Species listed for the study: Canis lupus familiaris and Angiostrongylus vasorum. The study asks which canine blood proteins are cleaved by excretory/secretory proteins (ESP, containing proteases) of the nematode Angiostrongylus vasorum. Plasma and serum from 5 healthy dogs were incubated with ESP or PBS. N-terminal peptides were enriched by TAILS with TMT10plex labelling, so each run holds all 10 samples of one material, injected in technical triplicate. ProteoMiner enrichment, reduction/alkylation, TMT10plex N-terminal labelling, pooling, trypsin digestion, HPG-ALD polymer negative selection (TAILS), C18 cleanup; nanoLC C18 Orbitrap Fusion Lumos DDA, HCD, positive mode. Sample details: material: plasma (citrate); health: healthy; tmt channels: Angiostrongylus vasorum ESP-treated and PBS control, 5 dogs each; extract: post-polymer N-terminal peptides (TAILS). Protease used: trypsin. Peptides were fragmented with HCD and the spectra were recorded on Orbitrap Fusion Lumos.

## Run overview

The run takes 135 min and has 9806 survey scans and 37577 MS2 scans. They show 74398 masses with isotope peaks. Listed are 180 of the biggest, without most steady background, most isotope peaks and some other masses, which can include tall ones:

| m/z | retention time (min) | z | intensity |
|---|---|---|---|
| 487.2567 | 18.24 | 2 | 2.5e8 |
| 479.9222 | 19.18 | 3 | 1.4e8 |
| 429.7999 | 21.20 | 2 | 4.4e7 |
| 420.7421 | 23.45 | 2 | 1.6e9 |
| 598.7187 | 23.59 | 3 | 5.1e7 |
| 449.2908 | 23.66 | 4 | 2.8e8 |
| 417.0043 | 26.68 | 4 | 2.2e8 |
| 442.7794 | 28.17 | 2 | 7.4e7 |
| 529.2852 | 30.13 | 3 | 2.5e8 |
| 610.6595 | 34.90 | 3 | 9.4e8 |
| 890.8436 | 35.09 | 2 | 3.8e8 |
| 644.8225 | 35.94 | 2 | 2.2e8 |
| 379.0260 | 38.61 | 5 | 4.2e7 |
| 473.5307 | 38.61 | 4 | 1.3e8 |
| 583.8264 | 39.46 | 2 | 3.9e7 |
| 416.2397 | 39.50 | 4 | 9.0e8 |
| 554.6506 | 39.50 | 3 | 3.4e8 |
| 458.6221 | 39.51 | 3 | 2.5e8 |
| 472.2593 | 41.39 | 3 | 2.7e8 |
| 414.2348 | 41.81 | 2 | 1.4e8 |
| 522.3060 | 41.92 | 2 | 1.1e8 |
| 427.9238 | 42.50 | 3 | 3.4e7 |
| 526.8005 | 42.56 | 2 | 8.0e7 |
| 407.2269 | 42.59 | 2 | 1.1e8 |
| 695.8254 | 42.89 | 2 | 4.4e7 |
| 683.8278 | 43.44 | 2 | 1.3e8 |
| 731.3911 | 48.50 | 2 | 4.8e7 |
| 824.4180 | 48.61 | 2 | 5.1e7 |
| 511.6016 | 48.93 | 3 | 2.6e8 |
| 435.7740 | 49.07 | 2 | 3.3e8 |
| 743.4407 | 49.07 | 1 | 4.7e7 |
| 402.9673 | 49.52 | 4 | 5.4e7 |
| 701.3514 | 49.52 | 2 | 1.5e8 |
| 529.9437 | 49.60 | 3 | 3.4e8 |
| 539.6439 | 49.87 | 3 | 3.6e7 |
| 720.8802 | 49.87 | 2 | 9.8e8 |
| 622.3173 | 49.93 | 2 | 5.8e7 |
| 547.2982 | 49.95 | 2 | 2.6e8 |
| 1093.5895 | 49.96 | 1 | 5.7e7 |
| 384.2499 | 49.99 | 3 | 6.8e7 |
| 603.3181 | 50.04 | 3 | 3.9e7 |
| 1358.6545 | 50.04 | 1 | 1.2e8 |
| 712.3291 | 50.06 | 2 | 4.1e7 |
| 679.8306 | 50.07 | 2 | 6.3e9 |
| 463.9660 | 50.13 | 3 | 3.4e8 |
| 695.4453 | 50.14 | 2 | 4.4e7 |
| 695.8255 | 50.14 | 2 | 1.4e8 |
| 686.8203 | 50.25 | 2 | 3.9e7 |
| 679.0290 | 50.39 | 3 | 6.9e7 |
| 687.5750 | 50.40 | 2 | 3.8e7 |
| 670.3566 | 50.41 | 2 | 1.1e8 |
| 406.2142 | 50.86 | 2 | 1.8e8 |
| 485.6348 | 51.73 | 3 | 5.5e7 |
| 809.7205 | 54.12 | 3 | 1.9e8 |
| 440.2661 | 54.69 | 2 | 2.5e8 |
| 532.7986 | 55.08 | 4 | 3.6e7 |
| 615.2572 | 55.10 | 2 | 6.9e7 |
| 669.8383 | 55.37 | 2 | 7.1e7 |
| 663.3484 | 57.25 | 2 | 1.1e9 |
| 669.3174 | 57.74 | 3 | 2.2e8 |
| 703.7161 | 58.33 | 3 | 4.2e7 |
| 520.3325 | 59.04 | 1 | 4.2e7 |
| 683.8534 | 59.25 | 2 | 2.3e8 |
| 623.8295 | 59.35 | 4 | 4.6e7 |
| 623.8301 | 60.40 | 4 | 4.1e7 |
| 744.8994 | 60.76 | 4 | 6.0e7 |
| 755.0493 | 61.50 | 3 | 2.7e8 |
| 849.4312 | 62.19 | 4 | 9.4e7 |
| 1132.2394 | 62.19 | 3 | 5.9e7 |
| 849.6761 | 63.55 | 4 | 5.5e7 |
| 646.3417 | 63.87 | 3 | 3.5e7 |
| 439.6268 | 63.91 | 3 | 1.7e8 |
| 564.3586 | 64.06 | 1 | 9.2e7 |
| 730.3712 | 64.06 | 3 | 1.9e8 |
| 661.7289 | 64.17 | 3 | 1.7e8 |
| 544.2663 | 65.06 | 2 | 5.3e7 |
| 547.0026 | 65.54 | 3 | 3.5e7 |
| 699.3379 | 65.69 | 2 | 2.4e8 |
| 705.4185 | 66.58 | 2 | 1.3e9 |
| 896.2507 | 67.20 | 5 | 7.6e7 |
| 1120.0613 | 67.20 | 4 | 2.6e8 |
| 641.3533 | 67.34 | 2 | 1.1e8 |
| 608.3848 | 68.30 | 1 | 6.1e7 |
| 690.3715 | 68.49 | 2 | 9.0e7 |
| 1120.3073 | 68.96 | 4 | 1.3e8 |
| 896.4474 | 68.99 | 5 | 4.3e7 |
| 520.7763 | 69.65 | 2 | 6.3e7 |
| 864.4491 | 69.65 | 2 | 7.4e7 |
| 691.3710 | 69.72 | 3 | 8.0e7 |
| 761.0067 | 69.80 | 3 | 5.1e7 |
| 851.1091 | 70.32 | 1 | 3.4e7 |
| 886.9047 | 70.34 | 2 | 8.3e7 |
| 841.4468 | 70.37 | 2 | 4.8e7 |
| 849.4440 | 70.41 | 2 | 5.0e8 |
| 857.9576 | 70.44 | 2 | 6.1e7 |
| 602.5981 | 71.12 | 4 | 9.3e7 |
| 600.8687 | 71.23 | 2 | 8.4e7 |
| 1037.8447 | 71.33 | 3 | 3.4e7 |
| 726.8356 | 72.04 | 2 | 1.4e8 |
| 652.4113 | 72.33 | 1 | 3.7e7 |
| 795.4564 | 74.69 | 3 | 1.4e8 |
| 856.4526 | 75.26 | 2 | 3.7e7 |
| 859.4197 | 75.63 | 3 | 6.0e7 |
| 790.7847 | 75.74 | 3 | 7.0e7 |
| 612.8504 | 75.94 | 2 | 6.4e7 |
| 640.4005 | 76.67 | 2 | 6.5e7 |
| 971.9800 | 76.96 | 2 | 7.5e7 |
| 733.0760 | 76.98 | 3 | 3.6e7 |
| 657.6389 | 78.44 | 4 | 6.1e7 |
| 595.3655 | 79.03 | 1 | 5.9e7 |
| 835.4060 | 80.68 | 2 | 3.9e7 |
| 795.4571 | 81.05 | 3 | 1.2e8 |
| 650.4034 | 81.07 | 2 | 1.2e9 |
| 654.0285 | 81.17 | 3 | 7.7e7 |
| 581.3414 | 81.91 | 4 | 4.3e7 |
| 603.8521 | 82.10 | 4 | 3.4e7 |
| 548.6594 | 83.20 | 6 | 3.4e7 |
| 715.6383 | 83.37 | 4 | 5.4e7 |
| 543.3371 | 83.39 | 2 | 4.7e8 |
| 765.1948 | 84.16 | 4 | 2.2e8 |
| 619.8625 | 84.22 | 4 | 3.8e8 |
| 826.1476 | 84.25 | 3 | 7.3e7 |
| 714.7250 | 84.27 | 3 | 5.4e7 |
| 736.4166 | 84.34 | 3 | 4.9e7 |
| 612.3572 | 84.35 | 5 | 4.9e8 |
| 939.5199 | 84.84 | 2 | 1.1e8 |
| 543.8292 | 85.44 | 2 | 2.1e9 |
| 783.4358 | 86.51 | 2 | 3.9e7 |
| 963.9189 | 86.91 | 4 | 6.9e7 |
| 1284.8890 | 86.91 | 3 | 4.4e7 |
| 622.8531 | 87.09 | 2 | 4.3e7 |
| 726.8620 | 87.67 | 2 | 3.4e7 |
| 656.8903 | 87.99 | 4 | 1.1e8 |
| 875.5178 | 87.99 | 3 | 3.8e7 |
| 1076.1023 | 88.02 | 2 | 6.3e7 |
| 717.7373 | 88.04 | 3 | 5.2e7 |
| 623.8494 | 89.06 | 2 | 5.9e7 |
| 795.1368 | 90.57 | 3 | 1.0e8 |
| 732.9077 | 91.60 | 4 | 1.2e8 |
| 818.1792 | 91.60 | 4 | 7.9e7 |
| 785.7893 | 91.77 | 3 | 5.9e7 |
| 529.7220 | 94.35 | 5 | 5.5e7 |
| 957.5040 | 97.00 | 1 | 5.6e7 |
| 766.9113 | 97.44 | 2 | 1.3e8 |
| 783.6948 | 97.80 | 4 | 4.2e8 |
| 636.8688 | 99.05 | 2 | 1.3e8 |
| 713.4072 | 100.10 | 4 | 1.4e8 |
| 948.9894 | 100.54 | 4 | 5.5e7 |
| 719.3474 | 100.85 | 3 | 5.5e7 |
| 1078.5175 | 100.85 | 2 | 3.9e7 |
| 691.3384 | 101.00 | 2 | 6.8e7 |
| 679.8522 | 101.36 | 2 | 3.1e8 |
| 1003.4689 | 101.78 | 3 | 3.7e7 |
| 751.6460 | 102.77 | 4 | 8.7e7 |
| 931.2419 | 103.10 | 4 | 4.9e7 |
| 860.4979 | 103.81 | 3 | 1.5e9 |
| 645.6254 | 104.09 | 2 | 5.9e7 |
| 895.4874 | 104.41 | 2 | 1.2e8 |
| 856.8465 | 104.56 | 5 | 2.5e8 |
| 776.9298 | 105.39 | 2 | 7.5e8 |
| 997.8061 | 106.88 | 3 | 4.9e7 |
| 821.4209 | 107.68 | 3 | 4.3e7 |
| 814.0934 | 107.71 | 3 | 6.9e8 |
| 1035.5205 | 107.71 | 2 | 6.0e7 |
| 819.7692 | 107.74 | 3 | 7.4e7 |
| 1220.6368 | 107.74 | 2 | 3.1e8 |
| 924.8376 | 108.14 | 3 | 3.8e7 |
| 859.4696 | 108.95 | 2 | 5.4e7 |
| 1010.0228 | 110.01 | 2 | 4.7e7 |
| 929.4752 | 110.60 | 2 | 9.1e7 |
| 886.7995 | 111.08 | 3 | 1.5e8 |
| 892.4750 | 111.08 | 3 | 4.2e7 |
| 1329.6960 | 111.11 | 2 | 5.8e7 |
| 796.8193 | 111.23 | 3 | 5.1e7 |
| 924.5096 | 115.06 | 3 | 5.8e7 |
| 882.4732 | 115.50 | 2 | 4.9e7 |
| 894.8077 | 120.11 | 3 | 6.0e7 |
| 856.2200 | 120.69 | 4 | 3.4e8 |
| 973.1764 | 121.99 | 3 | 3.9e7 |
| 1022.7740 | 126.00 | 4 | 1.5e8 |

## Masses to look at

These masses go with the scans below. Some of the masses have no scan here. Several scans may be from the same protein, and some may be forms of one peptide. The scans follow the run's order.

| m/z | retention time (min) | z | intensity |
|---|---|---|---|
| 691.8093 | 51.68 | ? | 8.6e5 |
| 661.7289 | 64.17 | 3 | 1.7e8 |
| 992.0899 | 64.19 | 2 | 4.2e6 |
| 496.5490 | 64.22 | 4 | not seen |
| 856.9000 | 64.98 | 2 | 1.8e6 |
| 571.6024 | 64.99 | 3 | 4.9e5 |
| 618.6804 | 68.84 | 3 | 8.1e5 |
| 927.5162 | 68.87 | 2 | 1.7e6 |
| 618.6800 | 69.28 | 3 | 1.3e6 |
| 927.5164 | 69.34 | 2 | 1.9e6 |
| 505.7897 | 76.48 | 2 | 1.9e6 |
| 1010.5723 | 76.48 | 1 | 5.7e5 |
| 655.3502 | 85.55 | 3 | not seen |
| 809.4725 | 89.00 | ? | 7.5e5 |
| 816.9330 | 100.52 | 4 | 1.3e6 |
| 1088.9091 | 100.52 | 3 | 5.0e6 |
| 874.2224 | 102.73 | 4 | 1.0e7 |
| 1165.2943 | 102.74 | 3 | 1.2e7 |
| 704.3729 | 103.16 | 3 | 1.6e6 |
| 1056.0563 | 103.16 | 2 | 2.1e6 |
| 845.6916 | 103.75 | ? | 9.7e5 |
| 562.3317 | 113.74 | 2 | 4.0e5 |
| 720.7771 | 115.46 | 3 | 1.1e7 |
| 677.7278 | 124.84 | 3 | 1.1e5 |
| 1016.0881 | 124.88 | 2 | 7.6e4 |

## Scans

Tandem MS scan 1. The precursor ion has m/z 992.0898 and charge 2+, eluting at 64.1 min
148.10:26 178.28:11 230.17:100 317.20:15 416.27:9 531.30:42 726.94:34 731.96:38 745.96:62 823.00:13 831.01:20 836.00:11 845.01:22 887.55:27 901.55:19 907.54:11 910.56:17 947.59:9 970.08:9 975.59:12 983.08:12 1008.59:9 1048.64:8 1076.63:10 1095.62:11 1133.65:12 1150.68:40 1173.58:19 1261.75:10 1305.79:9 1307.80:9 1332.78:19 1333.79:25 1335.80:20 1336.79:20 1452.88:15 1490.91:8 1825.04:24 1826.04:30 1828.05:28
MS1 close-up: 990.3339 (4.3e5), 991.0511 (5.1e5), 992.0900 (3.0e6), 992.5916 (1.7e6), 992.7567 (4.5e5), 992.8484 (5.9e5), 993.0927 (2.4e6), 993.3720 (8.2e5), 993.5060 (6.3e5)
Interpreted peaks: 907.54 = y6+; 1008.59 = y7+ +T; 1095.62 = y8+ +S; 1452.88 = y9+ +K[TMT6plex]; 726.94 = y9++; 317.20 = b1+ +[TMT6plex]-S; 416.27 = b2+ +V; 531.30 = b3+ +D; 975.59 = b5+ +K[TMT6plex]S; 1076.63 = b6+ +T; 1133.65 = b7+ +G; 1490.91 = b8+ +K[TMT6plex]; 745.96 = b8++; 845.01 = b10++ +PT; 901.55 = b11++ +L; 836.00 = b10-H2O++; 947.59 = a5+; 1048.64 = a6+; 983.08 = prec-H2O++; 230.17 = whole tag
Top hit: [TMT6plex]-SVDK[TMT6plex]STGK[TMT6plex]PTLY [99%]

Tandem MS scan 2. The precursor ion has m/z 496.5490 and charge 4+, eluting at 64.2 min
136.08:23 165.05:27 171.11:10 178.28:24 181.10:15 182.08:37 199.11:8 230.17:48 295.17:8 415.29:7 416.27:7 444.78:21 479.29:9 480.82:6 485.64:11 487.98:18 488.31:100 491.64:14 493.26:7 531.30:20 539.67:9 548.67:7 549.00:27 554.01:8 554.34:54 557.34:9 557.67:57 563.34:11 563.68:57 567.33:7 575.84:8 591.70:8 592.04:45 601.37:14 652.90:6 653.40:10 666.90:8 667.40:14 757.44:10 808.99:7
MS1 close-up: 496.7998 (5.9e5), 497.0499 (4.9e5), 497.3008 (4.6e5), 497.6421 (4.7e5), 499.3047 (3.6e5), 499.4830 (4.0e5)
Interpreted peaks: 182.08 = y1+ +Y; 295.17 = y2+ +L; 493.26 = y4+ +PT; 416.27 = b2+ +[TMT6plex]-SV; 531.30 = b3+ +D; 444.78 = b4++ +K[TMT6plex]; 567.33 = b7++ +STG; 563.68 = b10+++ +K[TMT6plex]PT; 601.37 = b11+++ +L; 479.29 = b5-H2O++; 136.08 = imm. Y; 230.17 = whole tag
Top hit: [TMT6plex]-SVDK[TMT6plex]STGK[TMT6plex]PTLY [99%]

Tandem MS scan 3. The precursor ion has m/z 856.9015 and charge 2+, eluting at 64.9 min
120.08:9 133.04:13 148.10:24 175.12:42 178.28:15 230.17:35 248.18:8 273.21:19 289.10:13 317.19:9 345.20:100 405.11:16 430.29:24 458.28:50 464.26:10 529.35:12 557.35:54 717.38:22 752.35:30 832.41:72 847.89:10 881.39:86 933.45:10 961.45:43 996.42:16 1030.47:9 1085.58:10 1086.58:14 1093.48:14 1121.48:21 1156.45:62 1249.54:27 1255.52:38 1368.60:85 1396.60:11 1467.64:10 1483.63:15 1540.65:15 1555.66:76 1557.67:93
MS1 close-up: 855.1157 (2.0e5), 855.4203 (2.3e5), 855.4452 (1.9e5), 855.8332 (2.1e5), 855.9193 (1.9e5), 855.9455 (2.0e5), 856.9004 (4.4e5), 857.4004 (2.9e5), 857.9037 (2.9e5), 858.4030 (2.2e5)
Interpreted peaks: 175.12 = y1+ +R; 317.19 = y3+ +AA; 464.26 = y4+ +F; 752.35 = y6+ +C[Carbamidomethyl]Q; 881.39 = y7+ +E; 996.42 = y8+ +D; 1156.45 = y9+ +C[Carbamidomethyl]; 1255.52 = y10+ +V; 1368.60 = y11+ +L; 345.20 = b1+ +[TMT6plex]-D; 458.28 = b2+ +L; 557.35 = b3+ +V; 717.38 = b4+ +C[Carbamidomethyl]; 832.41 = b5+ +D; 961.45 = b6+ +E; 1121.48 = b7+ +C[Carbamidomethyl]; 1249.54 = b8+ +Q; 1396.60 = b9+ +F; 1467.64 = b10+ +A; 430.29 = a2+; 529.35 = a3+; 933.45 = a6+; 1093.48 = a7+; 847.89 = prec-H2O++; 289.10 = internal-C[Carbamidomethyl]Q; 405.11 = internal-C[Carbamidomethyl]DE; 120.08 = imm. F; 133.04 = imm. C(cam); 230.17 = whole tag
Top hit: [TMT6plex]-DLVC[Carbamidomethyl]DEC[Carbamidomethyl]QFAAR [99%]

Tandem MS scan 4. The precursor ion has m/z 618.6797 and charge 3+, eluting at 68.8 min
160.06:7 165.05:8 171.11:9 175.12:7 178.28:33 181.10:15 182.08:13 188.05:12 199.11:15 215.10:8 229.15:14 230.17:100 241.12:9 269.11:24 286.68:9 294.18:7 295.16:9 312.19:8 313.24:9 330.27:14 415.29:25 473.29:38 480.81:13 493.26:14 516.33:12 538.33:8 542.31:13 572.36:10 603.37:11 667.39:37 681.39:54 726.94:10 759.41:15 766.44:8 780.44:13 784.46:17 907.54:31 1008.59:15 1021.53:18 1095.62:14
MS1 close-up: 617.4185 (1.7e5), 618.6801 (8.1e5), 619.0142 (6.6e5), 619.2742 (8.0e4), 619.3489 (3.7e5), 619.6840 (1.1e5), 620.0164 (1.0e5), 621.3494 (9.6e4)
Compared with scan 1, this peptide measures about 129.15 Da lighter. Shared peaks include that scan's y6+, y7+ and y8+. Moved by the same mass, divided by the ion's charge: scan 1's b8++ to 681.39, b10++ to 780.44.
Interpreted peaks: 182.08 = y1+ +Y; 295.16 = y2+ +L; 493.26 = y4+ +PT; 907.54 = y6+ +GK[TMT6plex]; 1008.59 = y7+ +T; 1095.62 = y8+ +S; 759.41 = b4+; 681.39 = b8++; 780.44 = b10++ +PT; 294.18 = internal-PTL-H2O; 312.19 = internal-PTL; 516.33 = internal-TGK[TMT6plex]; 603.37 = internal-STGK[TMT6plex]; 230.17 = whole tag
Top hit: [TMT6plex]-SVDK[Succinyl]STGK[TMT6plex]PTLY [90%]

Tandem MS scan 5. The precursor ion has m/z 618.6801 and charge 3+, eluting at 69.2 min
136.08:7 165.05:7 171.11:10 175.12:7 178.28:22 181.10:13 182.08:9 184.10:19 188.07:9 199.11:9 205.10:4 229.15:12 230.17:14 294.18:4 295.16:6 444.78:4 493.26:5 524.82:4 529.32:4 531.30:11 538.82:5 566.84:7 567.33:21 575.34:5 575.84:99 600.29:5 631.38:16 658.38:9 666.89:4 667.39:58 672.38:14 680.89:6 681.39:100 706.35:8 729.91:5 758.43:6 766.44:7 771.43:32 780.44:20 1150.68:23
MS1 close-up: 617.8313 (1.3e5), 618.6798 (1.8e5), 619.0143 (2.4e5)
The same precursor as scan 4 and at about the same time. A modification may sit on another residue here, which would move the fragments between the two sites. Shared peaks include that scan's b8++, b10++, y1+, y2+ and y4+.
Interpreted peaks: 182.08 = y1+ +Y; 295.16 = y2+ +L; 493.26 = y4+ +PT; 531.30 = b3+ +[TMT6plex]-SVD; 444.78 = b4++ +K[TMT6plex]; 538.82 = b6++ +ST; 567.33 = b7++ +G; 681.39 = b8++ +K[Succinyl]; 729.91 = b9++ +P; 780.44 = b10++ +T; 672.38 = b8-H2O++; 771.43 = b10-H2O++; 136.08 = imm. Y; 230.17 = whole tag
Top hit: [TMT6plex]-SVDK[TMT6plex]STGK[Succinyl]PTLY [90%]

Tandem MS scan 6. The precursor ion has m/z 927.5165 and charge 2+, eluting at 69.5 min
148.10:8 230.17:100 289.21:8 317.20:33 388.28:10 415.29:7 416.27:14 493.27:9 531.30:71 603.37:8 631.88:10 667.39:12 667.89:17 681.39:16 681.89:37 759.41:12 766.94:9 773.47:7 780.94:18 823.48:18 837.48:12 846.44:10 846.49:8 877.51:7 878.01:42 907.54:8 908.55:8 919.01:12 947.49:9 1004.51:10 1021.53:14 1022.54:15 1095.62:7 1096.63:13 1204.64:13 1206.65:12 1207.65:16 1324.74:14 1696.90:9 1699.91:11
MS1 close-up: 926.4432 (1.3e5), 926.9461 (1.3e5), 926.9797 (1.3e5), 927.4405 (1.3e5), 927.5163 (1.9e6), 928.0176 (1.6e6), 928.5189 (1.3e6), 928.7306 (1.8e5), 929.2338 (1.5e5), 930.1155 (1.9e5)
The same neutral mass as scan 5, in a different charge state and at about the same time. A modification may sit on another residue here, which would move the fragments between the two sites. Shared peaks include that scan's b3+, b8++ and y4+.
Interpreted peaks: 493.27 = y4+; 907.54 = y6+ +GK[TMT6plex]; 1095.62 = y8+ +ST; 317.20 = b1+ +[TMT6plex]-S; 416.27 = b2+ +V; 531.30 = b3+ +D; 759.41 = b4+ +K[Succinyl]; 846.44 = b5+ +S; 947.49 = b6+ +T; 1004.51 = b7+ +G; 681.39 = b8++ +K[TMT6plex]; 289.21 = a1+; 388.28 = a2+; 919.01 = prec-NH3++; 603.37 = internal-STGK[TMT6plex]; 230.17 = whole tag; 908.55 = y6+ isotope
Top hit: [TMT6plex]-SVDK[Succinyl]STGK[TMT6plex]PTLY [90%]

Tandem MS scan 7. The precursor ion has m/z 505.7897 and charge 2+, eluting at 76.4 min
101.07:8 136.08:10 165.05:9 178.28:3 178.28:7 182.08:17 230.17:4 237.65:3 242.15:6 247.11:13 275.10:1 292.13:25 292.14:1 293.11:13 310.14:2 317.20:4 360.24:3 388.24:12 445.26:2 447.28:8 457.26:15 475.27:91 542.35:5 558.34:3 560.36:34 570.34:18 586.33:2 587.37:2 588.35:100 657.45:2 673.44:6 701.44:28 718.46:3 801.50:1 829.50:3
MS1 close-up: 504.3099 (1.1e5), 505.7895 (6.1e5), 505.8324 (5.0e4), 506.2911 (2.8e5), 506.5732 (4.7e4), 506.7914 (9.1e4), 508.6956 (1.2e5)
Interpreted peaks: 182.08 = y1+ +Y; 310.14 = y2+ +Q; 317.20 = b1+ +[TMT6plex]-S; 388.24 = b2+ +A; 475.27 = b3+ +S; 588.35 = b4+ +I; 701.44 = b5+ +L; 829.50 = b6+ +Q; 292.13 = y2-H2O+; 293.11 = y2-NH3+; 457.26 = b3-H2O+; 570.34 = b4-H2O+; 360.24 = a2+; 447.28 = a3+; 560.36 = a4+; 673.44 = a5+; 801.50 = a6+; 242.15 = internal-LQ; 101.07 = imm. Q; 136.08 = imm. Y; 230.17 = whole tag
Top hit: [TMT6plex]-SASILQY [99%]

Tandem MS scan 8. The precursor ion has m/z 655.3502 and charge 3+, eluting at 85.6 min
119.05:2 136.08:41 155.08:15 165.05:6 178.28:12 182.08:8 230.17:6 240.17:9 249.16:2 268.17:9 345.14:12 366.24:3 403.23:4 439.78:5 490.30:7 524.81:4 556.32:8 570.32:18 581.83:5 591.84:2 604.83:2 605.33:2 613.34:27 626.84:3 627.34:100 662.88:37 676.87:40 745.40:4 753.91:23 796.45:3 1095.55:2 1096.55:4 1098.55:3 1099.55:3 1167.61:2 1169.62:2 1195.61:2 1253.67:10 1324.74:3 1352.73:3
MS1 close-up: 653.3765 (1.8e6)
Interpreted peaks: 182.08 = y1+ +Y; 345.14 = y2+ +Y; 366.24 = b3++ +[TMT6plex]-SGK[TMT6plex]; 439.78 = b4++ +F; 490.30 = b5++ +T; 570.32 = b6++ +C[Carbamidomethyl]; 1253.67 = b7+ +N; 627.34 = b7++; 1352.73 = b8+ +V; 676.87 = b8++; 753.91 = b10++ +PG; 745.40 = b10-NH3++; 1324.74 = a8+; 155.08 = internal-PG; 268.17 = internal-PGI; 136.08 = imm. Y; 230.17 = whole tag
Top hit: [TMT6plex]-SGK[TMT6plex]FTC[Carbamidomethyl]NVPGIYY [99%]

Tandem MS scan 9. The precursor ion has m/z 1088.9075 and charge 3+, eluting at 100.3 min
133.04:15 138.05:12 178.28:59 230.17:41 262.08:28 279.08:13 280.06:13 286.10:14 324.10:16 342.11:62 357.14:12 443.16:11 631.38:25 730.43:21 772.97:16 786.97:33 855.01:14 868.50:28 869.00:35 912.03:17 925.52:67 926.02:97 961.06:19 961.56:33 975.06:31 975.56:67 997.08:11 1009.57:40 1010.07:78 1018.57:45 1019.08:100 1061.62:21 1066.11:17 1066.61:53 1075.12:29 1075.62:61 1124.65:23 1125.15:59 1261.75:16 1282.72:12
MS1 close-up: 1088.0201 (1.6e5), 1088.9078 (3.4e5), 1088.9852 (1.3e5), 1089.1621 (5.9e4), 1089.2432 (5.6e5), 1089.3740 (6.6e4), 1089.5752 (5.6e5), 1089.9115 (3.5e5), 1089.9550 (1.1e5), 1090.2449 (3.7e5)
Interpreted peaks: 342.11 = y2+ +C[Carbamidomethyl]Y; 443.16 = y3+ +T; 1261.75 = b8+; 631.38 = b8++; 730.43 = b10++ +PT; 786.97 = b11++ +L; 868.50 = b12++ +Y; 925.52 = b13++ +N; 975.06 = b14++ +V; 1018.57 = b15++ +S; 1075.12 = b16++ +L; 1124.65 = b17++ +V; 324.10 = y2-H2O+; 1009.57 = b15-H2O++; 1010.07 = b15-NH3++; 1066.11 = b16-H2O++; 1066.61 = b16-NH3++; 262.08 = internal-TC[Carbamidomethyl]; 133.04 = imm. C(cam); 230.17 = whole tag; 869.00 = b12++ isotope; 926.02 = b13++ isotope; 975.56 = b14++ isotope; 1019.08 = b15++ isotope; 1075.62 = b16++ isotope; 1125.15 = b17++ isotope
Top hit: SVDK[TMT6plex]STGK[TMT6plex]PTLYNVSLVLSDTASTC[Carbamidomethyl]Y [90%]

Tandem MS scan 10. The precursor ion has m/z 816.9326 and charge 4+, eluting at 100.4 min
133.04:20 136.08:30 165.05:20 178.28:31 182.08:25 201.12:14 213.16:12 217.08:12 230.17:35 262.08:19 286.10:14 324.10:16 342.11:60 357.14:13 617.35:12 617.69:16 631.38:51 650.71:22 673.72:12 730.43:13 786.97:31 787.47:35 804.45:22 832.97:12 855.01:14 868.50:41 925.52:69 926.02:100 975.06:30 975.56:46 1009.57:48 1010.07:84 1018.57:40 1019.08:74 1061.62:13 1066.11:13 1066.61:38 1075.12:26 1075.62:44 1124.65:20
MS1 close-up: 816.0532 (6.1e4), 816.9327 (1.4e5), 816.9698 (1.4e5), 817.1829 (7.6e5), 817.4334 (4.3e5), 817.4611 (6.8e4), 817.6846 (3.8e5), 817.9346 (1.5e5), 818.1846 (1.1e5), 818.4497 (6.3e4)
The same neutral mass as scan 9, in a different charge state and at about the same time. The peaks in common include that scan's b11++, b12++, b13++, b14++, b15++, b16++, b17++ and y2+.
Interpreted peaks: 182.08 = y1+ +Y; 342.11 = y2+ +C[Carbamidomethyl]; 631.38 = b8++; 730.43 = b10++ +PT; 786.97 = b11++ +L; 868.50 = b12++ +Y; 925.52 = b13++ +N; 617.35 = b13+++; 975.06 = b14++ +V; 1018.57 = b15++ +S; 1075.12 = b16++ +L; 1124.65 = b17++ +V; 324.10 = y2-H2O+; 1009.57 = b15-H2O++; 1010.07 = b15-NH3++; 1066.11 = b16-H2O++; 201.12 = internal-SL; 213.16 = internal-LV; 217.08 = internal-DT; 262.08 = internal-TC[Carbamidomethyl]; 133.04 = imm. C(cam); 136.08 = imm. Y; 230.17 = whole tag; 617.69 = b13+++ isotope; 787.47 = b11++ isotope; 926.02 = b13++ isotope; 975.56 = b14++ isotope; 1019.08 = b15++ isotope; 1075.62 = b16++ isotope
Top hit: SVDK[TMT6plex]STGK[TMT6plex]PTLYNVSLVLSDTASTC[Carbamidomethyl]Y [90%]

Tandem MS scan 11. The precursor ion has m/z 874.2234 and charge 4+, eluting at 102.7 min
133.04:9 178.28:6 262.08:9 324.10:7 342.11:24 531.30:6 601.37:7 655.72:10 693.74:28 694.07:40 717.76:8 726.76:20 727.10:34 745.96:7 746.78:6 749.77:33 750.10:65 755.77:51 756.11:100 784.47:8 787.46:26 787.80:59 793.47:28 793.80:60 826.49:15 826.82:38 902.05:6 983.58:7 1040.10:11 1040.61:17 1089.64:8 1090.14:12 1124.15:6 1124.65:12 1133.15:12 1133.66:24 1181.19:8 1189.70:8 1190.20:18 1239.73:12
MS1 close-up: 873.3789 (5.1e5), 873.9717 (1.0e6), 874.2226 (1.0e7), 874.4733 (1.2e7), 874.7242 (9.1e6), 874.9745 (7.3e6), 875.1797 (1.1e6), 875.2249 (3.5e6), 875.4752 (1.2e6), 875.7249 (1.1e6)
Against scan 10, this peptide measures about 229.16 Da heavier. Recurring here: scan 10's y2+. Moved by the same mass, divided by the ion's charge: that scan's b8++ to 745.96, b13++ to 1040.10, b13+++ to 693.74, b14++ to 1089.64, b15++ to 1133.15.
Interpreted peaks: 342.11 = y2+ +C[Carbamidomethyl]Y; 531.30 = b3+ +[TMT6plex]-SVD; 1133.66 = b7+; 745.96 = b8++ +K[TMT6plex]; 601.37 = b11+++ +PTL; 655.72 = b12+++ +Y; 1040.10 = b13++ +N; 693.74 = b13+++; 1089.64 = b14++ +V; 726.76 = b14+++; 1133.15 = b15++ +S; 755.77 = b15+++; 1189.70 = b16++ +L; 793.47 = b16+++; 826.49 = b17+++ +V; 324.10 = y2-H2O+; 1124.15 = b15-H2O++; 1124.65 = b15-NH3++; 1181.19 = b16-NH3++; 133.04 = imm. C(cam); 694.07 = b13+++ isotope; 727.10 = b14+++ isotope; 756.11 = b15+++ isotope; 793.80 = b16+++ isotope; 826.82 = b17+++ isotope; 1040.61 = b13++ isotope; 1090.14 = b14++ isotope; 1190.20 = b16++ isotope
Top hit: [TMT6plex]-SVDK[TMT6plex]STGK[TMT6plex]PTLYNVSLVLSDTASTC[Carbamidomethyl]Y [90%]

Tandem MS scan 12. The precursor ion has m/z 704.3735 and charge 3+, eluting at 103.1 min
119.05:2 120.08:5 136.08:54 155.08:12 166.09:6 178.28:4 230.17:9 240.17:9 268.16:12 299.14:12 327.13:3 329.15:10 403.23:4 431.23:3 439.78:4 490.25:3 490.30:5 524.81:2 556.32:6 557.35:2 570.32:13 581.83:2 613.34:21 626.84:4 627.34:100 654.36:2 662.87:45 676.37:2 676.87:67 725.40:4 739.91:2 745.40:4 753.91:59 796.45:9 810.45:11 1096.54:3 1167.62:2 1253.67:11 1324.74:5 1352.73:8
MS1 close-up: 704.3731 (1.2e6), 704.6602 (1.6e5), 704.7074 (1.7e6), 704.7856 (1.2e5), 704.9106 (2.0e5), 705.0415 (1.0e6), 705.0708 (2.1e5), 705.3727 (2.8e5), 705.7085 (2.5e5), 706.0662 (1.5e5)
Compared with scan 8, the neutral mass is about 147.07 Da heavier. Shared peaks include scan 8's b4++, b5++, b6++, b7+, b7++, b8+, b8++ and b10++. Shifted by that mass: that scan's y1+ to 329.15 (y2+ here).
Interpreted peaks: 166.09 = y1+ +F; 329.15 = y2+ +Y; 439.78 = b4++; 490.30 = b5++ +T; 570.32 = b6++ +C[Carbamidomethyl]; 1253.67 = b7+ +N; 627.34 = b7++; 1352.73 = b8+ +V; 676.87 = b8++; 725.40 = b9++ +P; 753.91 = b10++ +G; 810.45 = b11++ +I; 745.40 = b10-NH3++; 1324.74 = a8+; 155.08 = internal-PG; 268.16 = internal-PGI; 299.14 = internal-YY-CO; 327.13 = internal-YY; 431.23 = internal-PGIY; 120.08 = imm. F; 136.08 = imm. Y; 230.17 = whole tag
Top hit: [TMT6plex]-SGK[TMT6plex]FTC[Carbamidomethyl]NVPGIYYF [99%]

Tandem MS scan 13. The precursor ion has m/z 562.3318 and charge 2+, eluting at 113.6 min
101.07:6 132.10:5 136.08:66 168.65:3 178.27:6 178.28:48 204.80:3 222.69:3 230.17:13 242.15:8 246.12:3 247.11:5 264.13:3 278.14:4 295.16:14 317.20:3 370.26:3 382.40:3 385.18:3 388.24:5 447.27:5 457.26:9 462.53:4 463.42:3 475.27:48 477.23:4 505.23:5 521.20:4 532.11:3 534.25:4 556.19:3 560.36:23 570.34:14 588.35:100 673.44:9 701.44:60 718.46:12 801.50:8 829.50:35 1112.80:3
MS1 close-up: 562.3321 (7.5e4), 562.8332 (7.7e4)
Compared with scan 7, the neutral mass is about 113.08 Da heavier. Shared peaks include that scan's b1+, b2+, b3+, b4+, b5+ and b6+. Moved by the same mass: that scan's y1+ to 295.16 (y2+ here).
Interpreted peaks: 132.10 = y1+ +L; 295.16 = y2+ +Y; 317.20 = b1+ +[TMT6plex]-S; 388.24 = b2+ +A; 475.27 = b3+ +S; 588.35 = b4+ +I; 701.44 = b5+ +L; 829.50 = b6+ +Q; 457.26 = b3-H2O+; 570.34 = b4-H2O+; 447.27 = a3+; 560.36 = a4+; 673.44 = a5+; 801.50 = a6+; 242.15 = internal-LQ; 101.07 = imm. Q; 136.08 = imm. Y; 230.17 = whole tag
Top hit: [TMT6plex]-SASILQYL [99%]

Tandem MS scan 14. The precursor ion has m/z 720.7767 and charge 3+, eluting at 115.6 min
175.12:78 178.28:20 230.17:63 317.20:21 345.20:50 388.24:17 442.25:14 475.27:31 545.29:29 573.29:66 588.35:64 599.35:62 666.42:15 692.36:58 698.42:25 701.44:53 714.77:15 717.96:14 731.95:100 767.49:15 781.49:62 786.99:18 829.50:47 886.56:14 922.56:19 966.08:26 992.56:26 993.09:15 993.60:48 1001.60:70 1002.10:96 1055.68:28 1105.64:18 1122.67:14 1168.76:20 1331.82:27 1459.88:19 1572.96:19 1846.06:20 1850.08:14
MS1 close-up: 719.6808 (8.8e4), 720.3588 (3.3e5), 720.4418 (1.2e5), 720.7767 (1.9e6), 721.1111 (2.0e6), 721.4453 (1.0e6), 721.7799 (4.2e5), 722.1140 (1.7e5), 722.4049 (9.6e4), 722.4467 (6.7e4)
Compared with scan 13, the neutral mass is about 1036.66 Da heavier. The peaks in common include that scan's b1+, b2+, b3+, b4+, b5+ and b6+. Moved by the same mass: scan 13's y1+ to 1168.76 (y8+ here), y2+ to 1331.82 (y9+ here).
Interpreted peaks: 175.12 = y1+ +R; 599.35 = y5+; 698.42 = y6+ +V; 1055.68 = y7+ +K[TMT6plex]; 1168.76 = y8+ +L; 1331.82 = y9+ +Y; 666.42 = y9++; 1459.88 = y10+ +Q; 1572.96 = y11+ +L; 786.99 = y11++; 922.56 = y14++ +ASI; 317.20 = b1+ +[TMT6plex]-S; 388.24 = b2+ +A; 475.27 = b3+ +S; 588.35 = b4+ +I; 701.44 = b5+ +L; 829.50 = b6+ +Q; 992.56 = b7+ +Y; 1105.64 = b8+ +L; 731.95 = b9++ +K[TMT6plex]; 781.49 = b10++ +V; 886.56 = b12++ +PL; 993.60 = b14++ +VD; 714.77 = prec-H2O+++; 230.17 = whole tag
Top hit: [TMT6plex]-SASILQYLK[TMT6plex]VPLVDR [99%]

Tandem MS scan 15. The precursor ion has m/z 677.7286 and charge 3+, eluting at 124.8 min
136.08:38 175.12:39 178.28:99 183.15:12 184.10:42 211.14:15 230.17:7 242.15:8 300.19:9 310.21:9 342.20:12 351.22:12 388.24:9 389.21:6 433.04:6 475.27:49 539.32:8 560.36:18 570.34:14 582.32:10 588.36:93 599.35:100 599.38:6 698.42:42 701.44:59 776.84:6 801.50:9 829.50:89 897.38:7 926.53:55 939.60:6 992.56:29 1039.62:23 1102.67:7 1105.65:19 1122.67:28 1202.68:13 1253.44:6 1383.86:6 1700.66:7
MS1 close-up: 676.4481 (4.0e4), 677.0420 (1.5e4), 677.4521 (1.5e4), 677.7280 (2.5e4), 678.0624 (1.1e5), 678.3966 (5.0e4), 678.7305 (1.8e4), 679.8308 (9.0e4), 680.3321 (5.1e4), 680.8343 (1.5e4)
Against scan 14, this peptide measures about 129.14 Da lighter. Shared peaks include scan 14's b4+, b5+, b6+, b7+, b8+, y1+, y5+ and y6+. Shifted by that mass: that scan's y7+ to 926.53, y8+ to 1039.62, y9+ to 1202.68.
Interpreted peaks: 175.12 = y1+ +R; 389.21 = y3+ +VD; 599.35 = y5+ +PL; 698.42 = y6+ +V; 926.53 = y7+ +K[Succinyl]; 1039.62 = y8+ +L; 1202.68 = y9+ +Y; 388.24 = b2+ +[TMT6plex]-SA; 475.27 = b3+ +S; 588.36 = b4+ +I; 701.44 = b5+ +L; 829.50 = b6+ +Q; 992.56 = b7+ +Y; 1105.65 = b8+ +L; 582.32 = y5-NH3+; 570.34 = b4-H2O+; 560.36 = a4+; 801.50 = a6+; 183.15 = internal-PL-CO; 211.14 = internal-PL; 242.15 = internal-LQ; 310.21 = internal-VPL; 342.20 = internal-LK[Succinyl]; 136.08 = imm. Y; 230.17 = whole tag
Top hit: [TMT6plex]-SASILQYLK[Succinyl]VPLVDR [90%]

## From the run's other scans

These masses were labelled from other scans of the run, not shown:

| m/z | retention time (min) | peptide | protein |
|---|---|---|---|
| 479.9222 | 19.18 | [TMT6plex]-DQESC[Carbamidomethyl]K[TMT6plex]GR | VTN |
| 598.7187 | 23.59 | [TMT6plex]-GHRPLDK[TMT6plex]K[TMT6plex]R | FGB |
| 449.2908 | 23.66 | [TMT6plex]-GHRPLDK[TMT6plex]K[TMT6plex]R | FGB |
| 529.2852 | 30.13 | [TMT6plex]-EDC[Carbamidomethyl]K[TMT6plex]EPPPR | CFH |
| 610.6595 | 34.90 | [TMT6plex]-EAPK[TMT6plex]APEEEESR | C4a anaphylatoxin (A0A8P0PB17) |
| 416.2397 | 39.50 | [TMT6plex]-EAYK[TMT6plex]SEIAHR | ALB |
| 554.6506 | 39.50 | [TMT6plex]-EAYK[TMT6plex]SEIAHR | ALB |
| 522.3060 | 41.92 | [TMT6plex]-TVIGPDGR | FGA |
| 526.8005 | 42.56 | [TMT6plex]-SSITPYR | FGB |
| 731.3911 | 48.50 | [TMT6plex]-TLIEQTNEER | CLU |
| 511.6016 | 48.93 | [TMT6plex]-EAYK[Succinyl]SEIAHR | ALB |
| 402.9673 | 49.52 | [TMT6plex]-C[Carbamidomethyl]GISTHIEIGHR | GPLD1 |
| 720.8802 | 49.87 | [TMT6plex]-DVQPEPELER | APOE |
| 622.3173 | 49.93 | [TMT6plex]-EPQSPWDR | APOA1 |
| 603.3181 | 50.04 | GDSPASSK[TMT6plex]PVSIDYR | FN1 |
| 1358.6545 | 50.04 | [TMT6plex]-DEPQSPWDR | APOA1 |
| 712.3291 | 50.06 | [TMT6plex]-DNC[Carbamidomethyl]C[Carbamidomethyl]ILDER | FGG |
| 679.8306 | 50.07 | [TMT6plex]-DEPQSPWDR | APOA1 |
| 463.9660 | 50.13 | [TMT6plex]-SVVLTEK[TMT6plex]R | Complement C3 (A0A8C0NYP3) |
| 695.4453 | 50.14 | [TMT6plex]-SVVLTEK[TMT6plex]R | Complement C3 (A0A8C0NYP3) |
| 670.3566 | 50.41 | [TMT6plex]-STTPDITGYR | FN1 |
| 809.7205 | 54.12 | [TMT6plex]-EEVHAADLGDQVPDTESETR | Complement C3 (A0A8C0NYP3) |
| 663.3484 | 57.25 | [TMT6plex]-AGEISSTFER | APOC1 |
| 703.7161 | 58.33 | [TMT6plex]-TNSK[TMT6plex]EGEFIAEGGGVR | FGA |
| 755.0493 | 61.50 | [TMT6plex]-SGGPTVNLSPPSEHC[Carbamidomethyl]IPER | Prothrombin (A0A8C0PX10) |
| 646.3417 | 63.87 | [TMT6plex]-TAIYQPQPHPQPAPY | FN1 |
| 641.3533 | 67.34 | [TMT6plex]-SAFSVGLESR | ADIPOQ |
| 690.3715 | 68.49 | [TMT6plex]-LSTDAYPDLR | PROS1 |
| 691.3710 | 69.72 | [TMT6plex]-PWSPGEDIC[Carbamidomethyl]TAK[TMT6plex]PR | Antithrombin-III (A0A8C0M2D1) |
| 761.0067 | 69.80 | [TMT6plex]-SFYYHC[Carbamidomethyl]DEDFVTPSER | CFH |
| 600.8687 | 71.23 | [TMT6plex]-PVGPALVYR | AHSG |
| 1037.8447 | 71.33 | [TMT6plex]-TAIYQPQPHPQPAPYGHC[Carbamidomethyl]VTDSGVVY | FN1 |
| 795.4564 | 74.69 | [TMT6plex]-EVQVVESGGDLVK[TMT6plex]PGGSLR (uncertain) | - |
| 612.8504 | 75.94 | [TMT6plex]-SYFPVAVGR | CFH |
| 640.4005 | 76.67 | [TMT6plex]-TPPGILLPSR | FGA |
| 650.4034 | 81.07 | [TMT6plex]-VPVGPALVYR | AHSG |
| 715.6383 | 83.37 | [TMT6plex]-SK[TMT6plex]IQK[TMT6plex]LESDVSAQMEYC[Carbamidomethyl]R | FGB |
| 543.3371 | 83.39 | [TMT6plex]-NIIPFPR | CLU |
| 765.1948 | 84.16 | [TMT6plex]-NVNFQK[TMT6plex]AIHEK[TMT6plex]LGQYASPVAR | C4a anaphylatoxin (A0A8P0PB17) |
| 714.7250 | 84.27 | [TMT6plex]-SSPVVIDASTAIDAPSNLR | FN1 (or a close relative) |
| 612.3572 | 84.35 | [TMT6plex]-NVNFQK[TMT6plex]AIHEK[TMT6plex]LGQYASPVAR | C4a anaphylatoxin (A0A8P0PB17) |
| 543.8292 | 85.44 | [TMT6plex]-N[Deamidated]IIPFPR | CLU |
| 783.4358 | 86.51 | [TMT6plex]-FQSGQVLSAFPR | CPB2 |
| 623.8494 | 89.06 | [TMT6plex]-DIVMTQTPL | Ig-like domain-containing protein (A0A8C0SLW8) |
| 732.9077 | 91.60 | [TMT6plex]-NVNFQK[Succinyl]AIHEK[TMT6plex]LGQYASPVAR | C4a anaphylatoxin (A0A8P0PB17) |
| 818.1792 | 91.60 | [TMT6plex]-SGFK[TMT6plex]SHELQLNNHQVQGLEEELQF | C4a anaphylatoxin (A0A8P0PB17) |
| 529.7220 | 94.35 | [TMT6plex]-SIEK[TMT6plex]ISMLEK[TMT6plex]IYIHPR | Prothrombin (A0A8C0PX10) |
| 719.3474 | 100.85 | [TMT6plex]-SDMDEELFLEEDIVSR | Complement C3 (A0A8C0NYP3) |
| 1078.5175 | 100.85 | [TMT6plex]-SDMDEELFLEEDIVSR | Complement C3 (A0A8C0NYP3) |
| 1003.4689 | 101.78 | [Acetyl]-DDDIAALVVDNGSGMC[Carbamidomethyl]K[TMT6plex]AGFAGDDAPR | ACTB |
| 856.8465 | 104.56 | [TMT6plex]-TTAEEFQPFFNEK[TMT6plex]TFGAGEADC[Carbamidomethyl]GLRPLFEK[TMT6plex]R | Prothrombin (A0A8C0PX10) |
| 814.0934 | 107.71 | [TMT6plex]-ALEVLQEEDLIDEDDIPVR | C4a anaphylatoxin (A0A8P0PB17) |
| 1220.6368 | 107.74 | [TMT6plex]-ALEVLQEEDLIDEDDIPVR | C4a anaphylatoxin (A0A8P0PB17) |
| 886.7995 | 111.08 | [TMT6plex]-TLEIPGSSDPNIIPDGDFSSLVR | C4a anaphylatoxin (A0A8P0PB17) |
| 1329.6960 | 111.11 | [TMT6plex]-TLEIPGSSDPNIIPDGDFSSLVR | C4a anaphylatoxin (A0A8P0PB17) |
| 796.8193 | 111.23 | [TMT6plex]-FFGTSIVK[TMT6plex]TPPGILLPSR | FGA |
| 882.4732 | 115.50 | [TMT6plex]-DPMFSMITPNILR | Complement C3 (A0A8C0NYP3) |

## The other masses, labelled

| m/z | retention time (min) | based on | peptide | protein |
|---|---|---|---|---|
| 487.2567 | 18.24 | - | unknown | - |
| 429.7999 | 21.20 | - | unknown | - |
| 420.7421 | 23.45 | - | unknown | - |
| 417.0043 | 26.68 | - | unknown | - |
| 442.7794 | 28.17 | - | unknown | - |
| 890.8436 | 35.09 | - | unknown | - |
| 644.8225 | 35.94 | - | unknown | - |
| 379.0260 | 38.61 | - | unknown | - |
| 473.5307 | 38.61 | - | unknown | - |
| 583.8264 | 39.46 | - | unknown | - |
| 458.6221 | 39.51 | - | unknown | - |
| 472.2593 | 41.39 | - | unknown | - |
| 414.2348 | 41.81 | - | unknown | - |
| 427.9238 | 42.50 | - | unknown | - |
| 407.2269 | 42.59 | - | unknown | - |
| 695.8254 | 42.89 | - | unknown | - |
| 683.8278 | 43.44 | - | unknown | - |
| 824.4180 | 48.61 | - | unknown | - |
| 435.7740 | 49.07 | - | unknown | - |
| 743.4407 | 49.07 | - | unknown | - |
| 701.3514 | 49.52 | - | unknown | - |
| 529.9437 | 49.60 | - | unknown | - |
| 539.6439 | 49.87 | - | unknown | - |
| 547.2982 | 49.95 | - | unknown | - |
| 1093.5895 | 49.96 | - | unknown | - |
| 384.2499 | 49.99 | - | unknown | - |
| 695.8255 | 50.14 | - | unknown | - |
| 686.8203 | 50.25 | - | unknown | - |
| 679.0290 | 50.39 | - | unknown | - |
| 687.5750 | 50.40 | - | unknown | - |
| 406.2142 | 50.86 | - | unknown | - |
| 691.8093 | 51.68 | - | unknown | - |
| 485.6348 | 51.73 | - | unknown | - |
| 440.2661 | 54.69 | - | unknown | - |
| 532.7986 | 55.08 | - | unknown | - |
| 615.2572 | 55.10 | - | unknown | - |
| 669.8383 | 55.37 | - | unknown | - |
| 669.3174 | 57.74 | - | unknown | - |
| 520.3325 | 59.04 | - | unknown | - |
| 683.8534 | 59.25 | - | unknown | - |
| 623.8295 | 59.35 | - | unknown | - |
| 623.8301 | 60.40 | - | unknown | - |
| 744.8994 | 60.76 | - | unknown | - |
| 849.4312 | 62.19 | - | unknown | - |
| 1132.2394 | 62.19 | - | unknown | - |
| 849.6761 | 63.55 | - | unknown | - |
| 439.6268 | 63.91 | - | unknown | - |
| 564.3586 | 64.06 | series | probably a PEG-type polymer or detergent, one of a series 44.026 Da apart in neutral mass | - |
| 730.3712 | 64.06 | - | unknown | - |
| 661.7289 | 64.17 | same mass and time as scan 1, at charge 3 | [TMT6plex]-SVDK[TMT6plex]STGK[TMT6plex]PTLY | Ig-like domain-containing protein (A0A8P0TLC0) |
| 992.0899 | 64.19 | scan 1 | [TMT6plex]-SVDK[TMT6plex]STGK[TMT6plex]PTLY | Ig-like domain-containing protein (A0A8P0TLC0) |
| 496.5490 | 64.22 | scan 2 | [TMT6plex]-SVDK[TMT6plex]STGK[TMT6plex]PTLY | Ig-like domain-containing protein (A0A8P0TLC0) |
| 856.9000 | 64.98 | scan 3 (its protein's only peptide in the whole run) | [TMT6plex]-DLVC[Carbamidomethyl]DEC[Carbamidomethyl]QFAAR | Saposin B-type domain-containing protein (A0A0K0CXK8) (rests on one peptide) |
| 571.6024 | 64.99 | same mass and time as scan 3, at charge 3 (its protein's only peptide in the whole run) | [TMT6plex]-DLVC[Carbamidomethyl]DEC[Carbamidomethyl]QFAAR | Saposin B-type domain-containing protein (A0A0K0CXK8) (rests on one peptide) |
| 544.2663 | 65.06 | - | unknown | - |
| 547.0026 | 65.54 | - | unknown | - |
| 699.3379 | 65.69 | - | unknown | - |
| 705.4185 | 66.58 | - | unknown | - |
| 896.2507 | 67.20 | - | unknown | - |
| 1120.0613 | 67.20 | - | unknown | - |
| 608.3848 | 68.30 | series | probably a PEG-type polymer or detergent, one of a series 44.026 Da apart in neutral mass | - |
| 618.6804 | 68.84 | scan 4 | [TMT6plex]-SVDK[Succinyl]STGK[TMT6plex]PTLY | Ig-like domain-containing protein (A0A8P0TLC0) |
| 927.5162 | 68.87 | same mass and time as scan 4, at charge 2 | [TMT6plex]-SVDK[Succinyl]STGK[TMT6plex]PTLY | Ig-like domain-containing protein (A0A8P0TLC0) |
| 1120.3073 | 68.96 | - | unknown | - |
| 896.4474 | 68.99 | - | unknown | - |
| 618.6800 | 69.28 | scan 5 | [TMT6plex]-SVDK[TMT6plex]STGK[Succinyl]PTLY | Ig-like domain-containing protein (A0A8P0TLC0) |
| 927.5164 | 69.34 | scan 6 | [TMT6plex]-SVDK[Succinyl]STGK[TMT6plex]PTLY | Ig-like domain-containing protein (A0A8P0TLC0) |
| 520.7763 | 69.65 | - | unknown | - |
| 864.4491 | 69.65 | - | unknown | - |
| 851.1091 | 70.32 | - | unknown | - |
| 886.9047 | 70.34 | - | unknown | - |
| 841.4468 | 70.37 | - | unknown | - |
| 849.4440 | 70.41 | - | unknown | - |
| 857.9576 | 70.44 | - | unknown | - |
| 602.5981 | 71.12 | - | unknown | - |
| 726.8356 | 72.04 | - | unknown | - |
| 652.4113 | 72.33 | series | probably a PEG-type polymer or detergent, one of a series 44.026 Da apart in neutral mass | - |
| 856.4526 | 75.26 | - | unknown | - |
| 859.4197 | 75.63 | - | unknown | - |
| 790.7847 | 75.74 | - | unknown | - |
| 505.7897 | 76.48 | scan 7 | [TMT6plex]-SASILQY | F9 |
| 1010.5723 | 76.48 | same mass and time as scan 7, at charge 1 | [TMT6plex]-SASILQY | F9 |
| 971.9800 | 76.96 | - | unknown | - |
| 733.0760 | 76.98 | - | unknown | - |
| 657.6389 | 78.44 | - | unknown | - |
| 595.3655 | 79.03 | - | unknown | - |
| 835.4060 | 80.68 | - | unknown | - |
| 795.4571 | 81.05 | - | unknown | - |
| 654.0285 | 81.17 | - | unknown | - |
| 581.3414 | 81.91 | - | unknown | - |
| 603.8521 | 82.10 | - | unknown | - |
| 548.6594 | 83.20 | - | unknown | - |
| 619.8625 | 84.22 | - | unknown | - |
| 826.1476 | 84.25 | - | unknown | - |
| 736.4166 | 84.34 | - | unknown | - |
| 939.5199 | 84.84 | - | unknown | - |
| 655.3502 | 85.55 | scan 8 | [TMT6plex]-SGK[TMT6plex]FTC[Carbamidomethyl]NVPGIYY | C1QB |
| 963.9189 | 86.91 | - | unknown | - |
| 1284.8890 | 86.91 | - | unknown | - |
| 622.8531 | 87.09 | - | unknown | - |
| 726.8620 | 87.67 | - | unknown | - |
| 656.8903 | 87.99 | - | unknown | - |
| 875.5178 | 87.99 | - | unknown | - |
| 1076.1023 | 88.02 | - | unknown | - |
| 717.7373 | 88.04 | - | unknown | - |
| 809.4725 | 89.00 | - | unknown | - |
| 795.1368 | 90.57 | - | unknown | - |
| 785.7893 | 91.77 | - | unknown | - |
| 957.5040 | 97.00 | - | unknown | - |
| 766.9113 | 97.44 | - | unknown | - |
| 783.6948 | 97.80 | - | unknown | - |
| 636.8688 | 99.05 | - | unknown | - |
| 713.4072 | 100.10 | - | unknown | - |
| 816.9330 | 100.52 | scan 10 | SVDK[TMT6plex]STGK[TMT6plex]PTLYNVSLVLSDTASTC[Carbamidomethyl]Y | Ig-like domain-containing protein (A0A8P0TLC0) |
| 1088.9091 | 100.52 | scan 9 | SVDK[TMT6plex]STGK[TMT6plex]PTLYNVSLVLSDTASTC[Carbamidomethyl]Y | Ig-like domain-containing protein (A0A8P0TLC0) |
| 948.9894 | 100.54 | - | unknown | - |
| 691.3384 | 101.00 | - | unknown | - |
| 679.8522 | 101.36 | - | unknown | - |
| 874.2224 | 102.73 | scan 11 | [TMT6plex]-SVDK[TMT6plex]STGK[TMT6plex]PTLYNVSLVLSDTASTC[Carbamidomethyl]Y | Ig-like domain-containing protein (A0A8P0TLC0) |
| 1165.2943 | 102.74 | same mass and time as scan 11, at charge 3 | [TMT6plex]-SVDK[TMT6plex]STGK[TMT6plex]PTLYNVSLVLSDTASTC[Carbamidomethyl]Y | Ig-like domain-containing protein (A0A8P0TLC0) |
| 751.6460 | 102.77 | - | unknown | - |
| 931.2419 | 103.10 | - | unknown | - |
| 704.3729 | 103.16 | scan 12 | [TMT6plex]-SGK[TMT6plex]FTC[Carbamidomethyl]NVPGIYYF | C1QB |
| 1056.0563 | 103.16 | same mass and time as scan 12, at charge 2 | [TMT6plex]-SGK[TMT6plex]FTC[Carbamidomethyl]NVPGIYYF | C1QB |
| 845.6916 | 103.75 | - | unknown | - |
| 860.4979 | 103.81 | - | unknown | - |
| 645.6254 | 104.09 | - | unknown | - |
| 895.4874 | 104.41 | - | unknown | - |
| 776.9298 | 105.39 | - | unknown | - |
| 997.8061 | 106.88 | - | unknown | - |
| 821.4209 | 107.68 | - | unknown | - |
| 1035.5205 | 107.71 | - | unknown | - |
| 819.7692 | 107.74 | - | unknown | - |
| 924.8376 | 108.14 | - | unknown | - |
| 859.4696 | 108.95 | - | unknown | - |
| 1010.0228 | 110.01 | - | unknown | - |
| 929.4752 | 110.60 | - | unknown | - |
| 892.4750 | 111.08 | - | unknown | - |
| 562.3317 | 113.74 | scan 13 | [TMT6plex]-SASILQYL | F9 |
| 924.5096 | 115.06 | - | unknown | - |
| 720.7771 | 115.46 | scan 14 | [TMT6plex]-SASILQYLK[TMT6plex]VPLVDR | F9 |
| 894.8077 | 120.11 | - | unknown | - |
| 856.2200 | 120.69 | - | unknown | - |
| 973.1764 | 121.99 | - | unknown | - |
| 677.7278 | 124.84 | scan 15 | [TMT6plex]-SASILQYLK[Succinyl]VPLVDR | F9 |
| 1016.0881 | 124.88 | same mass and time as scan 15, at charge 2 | [TMT6plex]-SASILQYLK[Succinyl]VPLVDR | F9 |
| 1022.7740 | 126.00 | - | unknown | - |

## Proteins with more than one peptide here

- Scans 1, 2, 4, 5, 6, 9, 10 and 11: 2 peptides of Ig-like domain-containing protein (A0A8P0TLC0, Canis lupus). These scans cover residues 101-126 of its 126 residues.
- Scans 7, 13, 14 and 15: 3 peptides of Coagulation factor IX (F9, P19540, Canis lupus). These scans cover residues 356-370 of its 452 residues.
- Scans 8 and 12: 2 peptides of Adiponectin A (C1QB, J9P1G2, Canis lupus). These scans cover residues 154-167 of its 250 residues.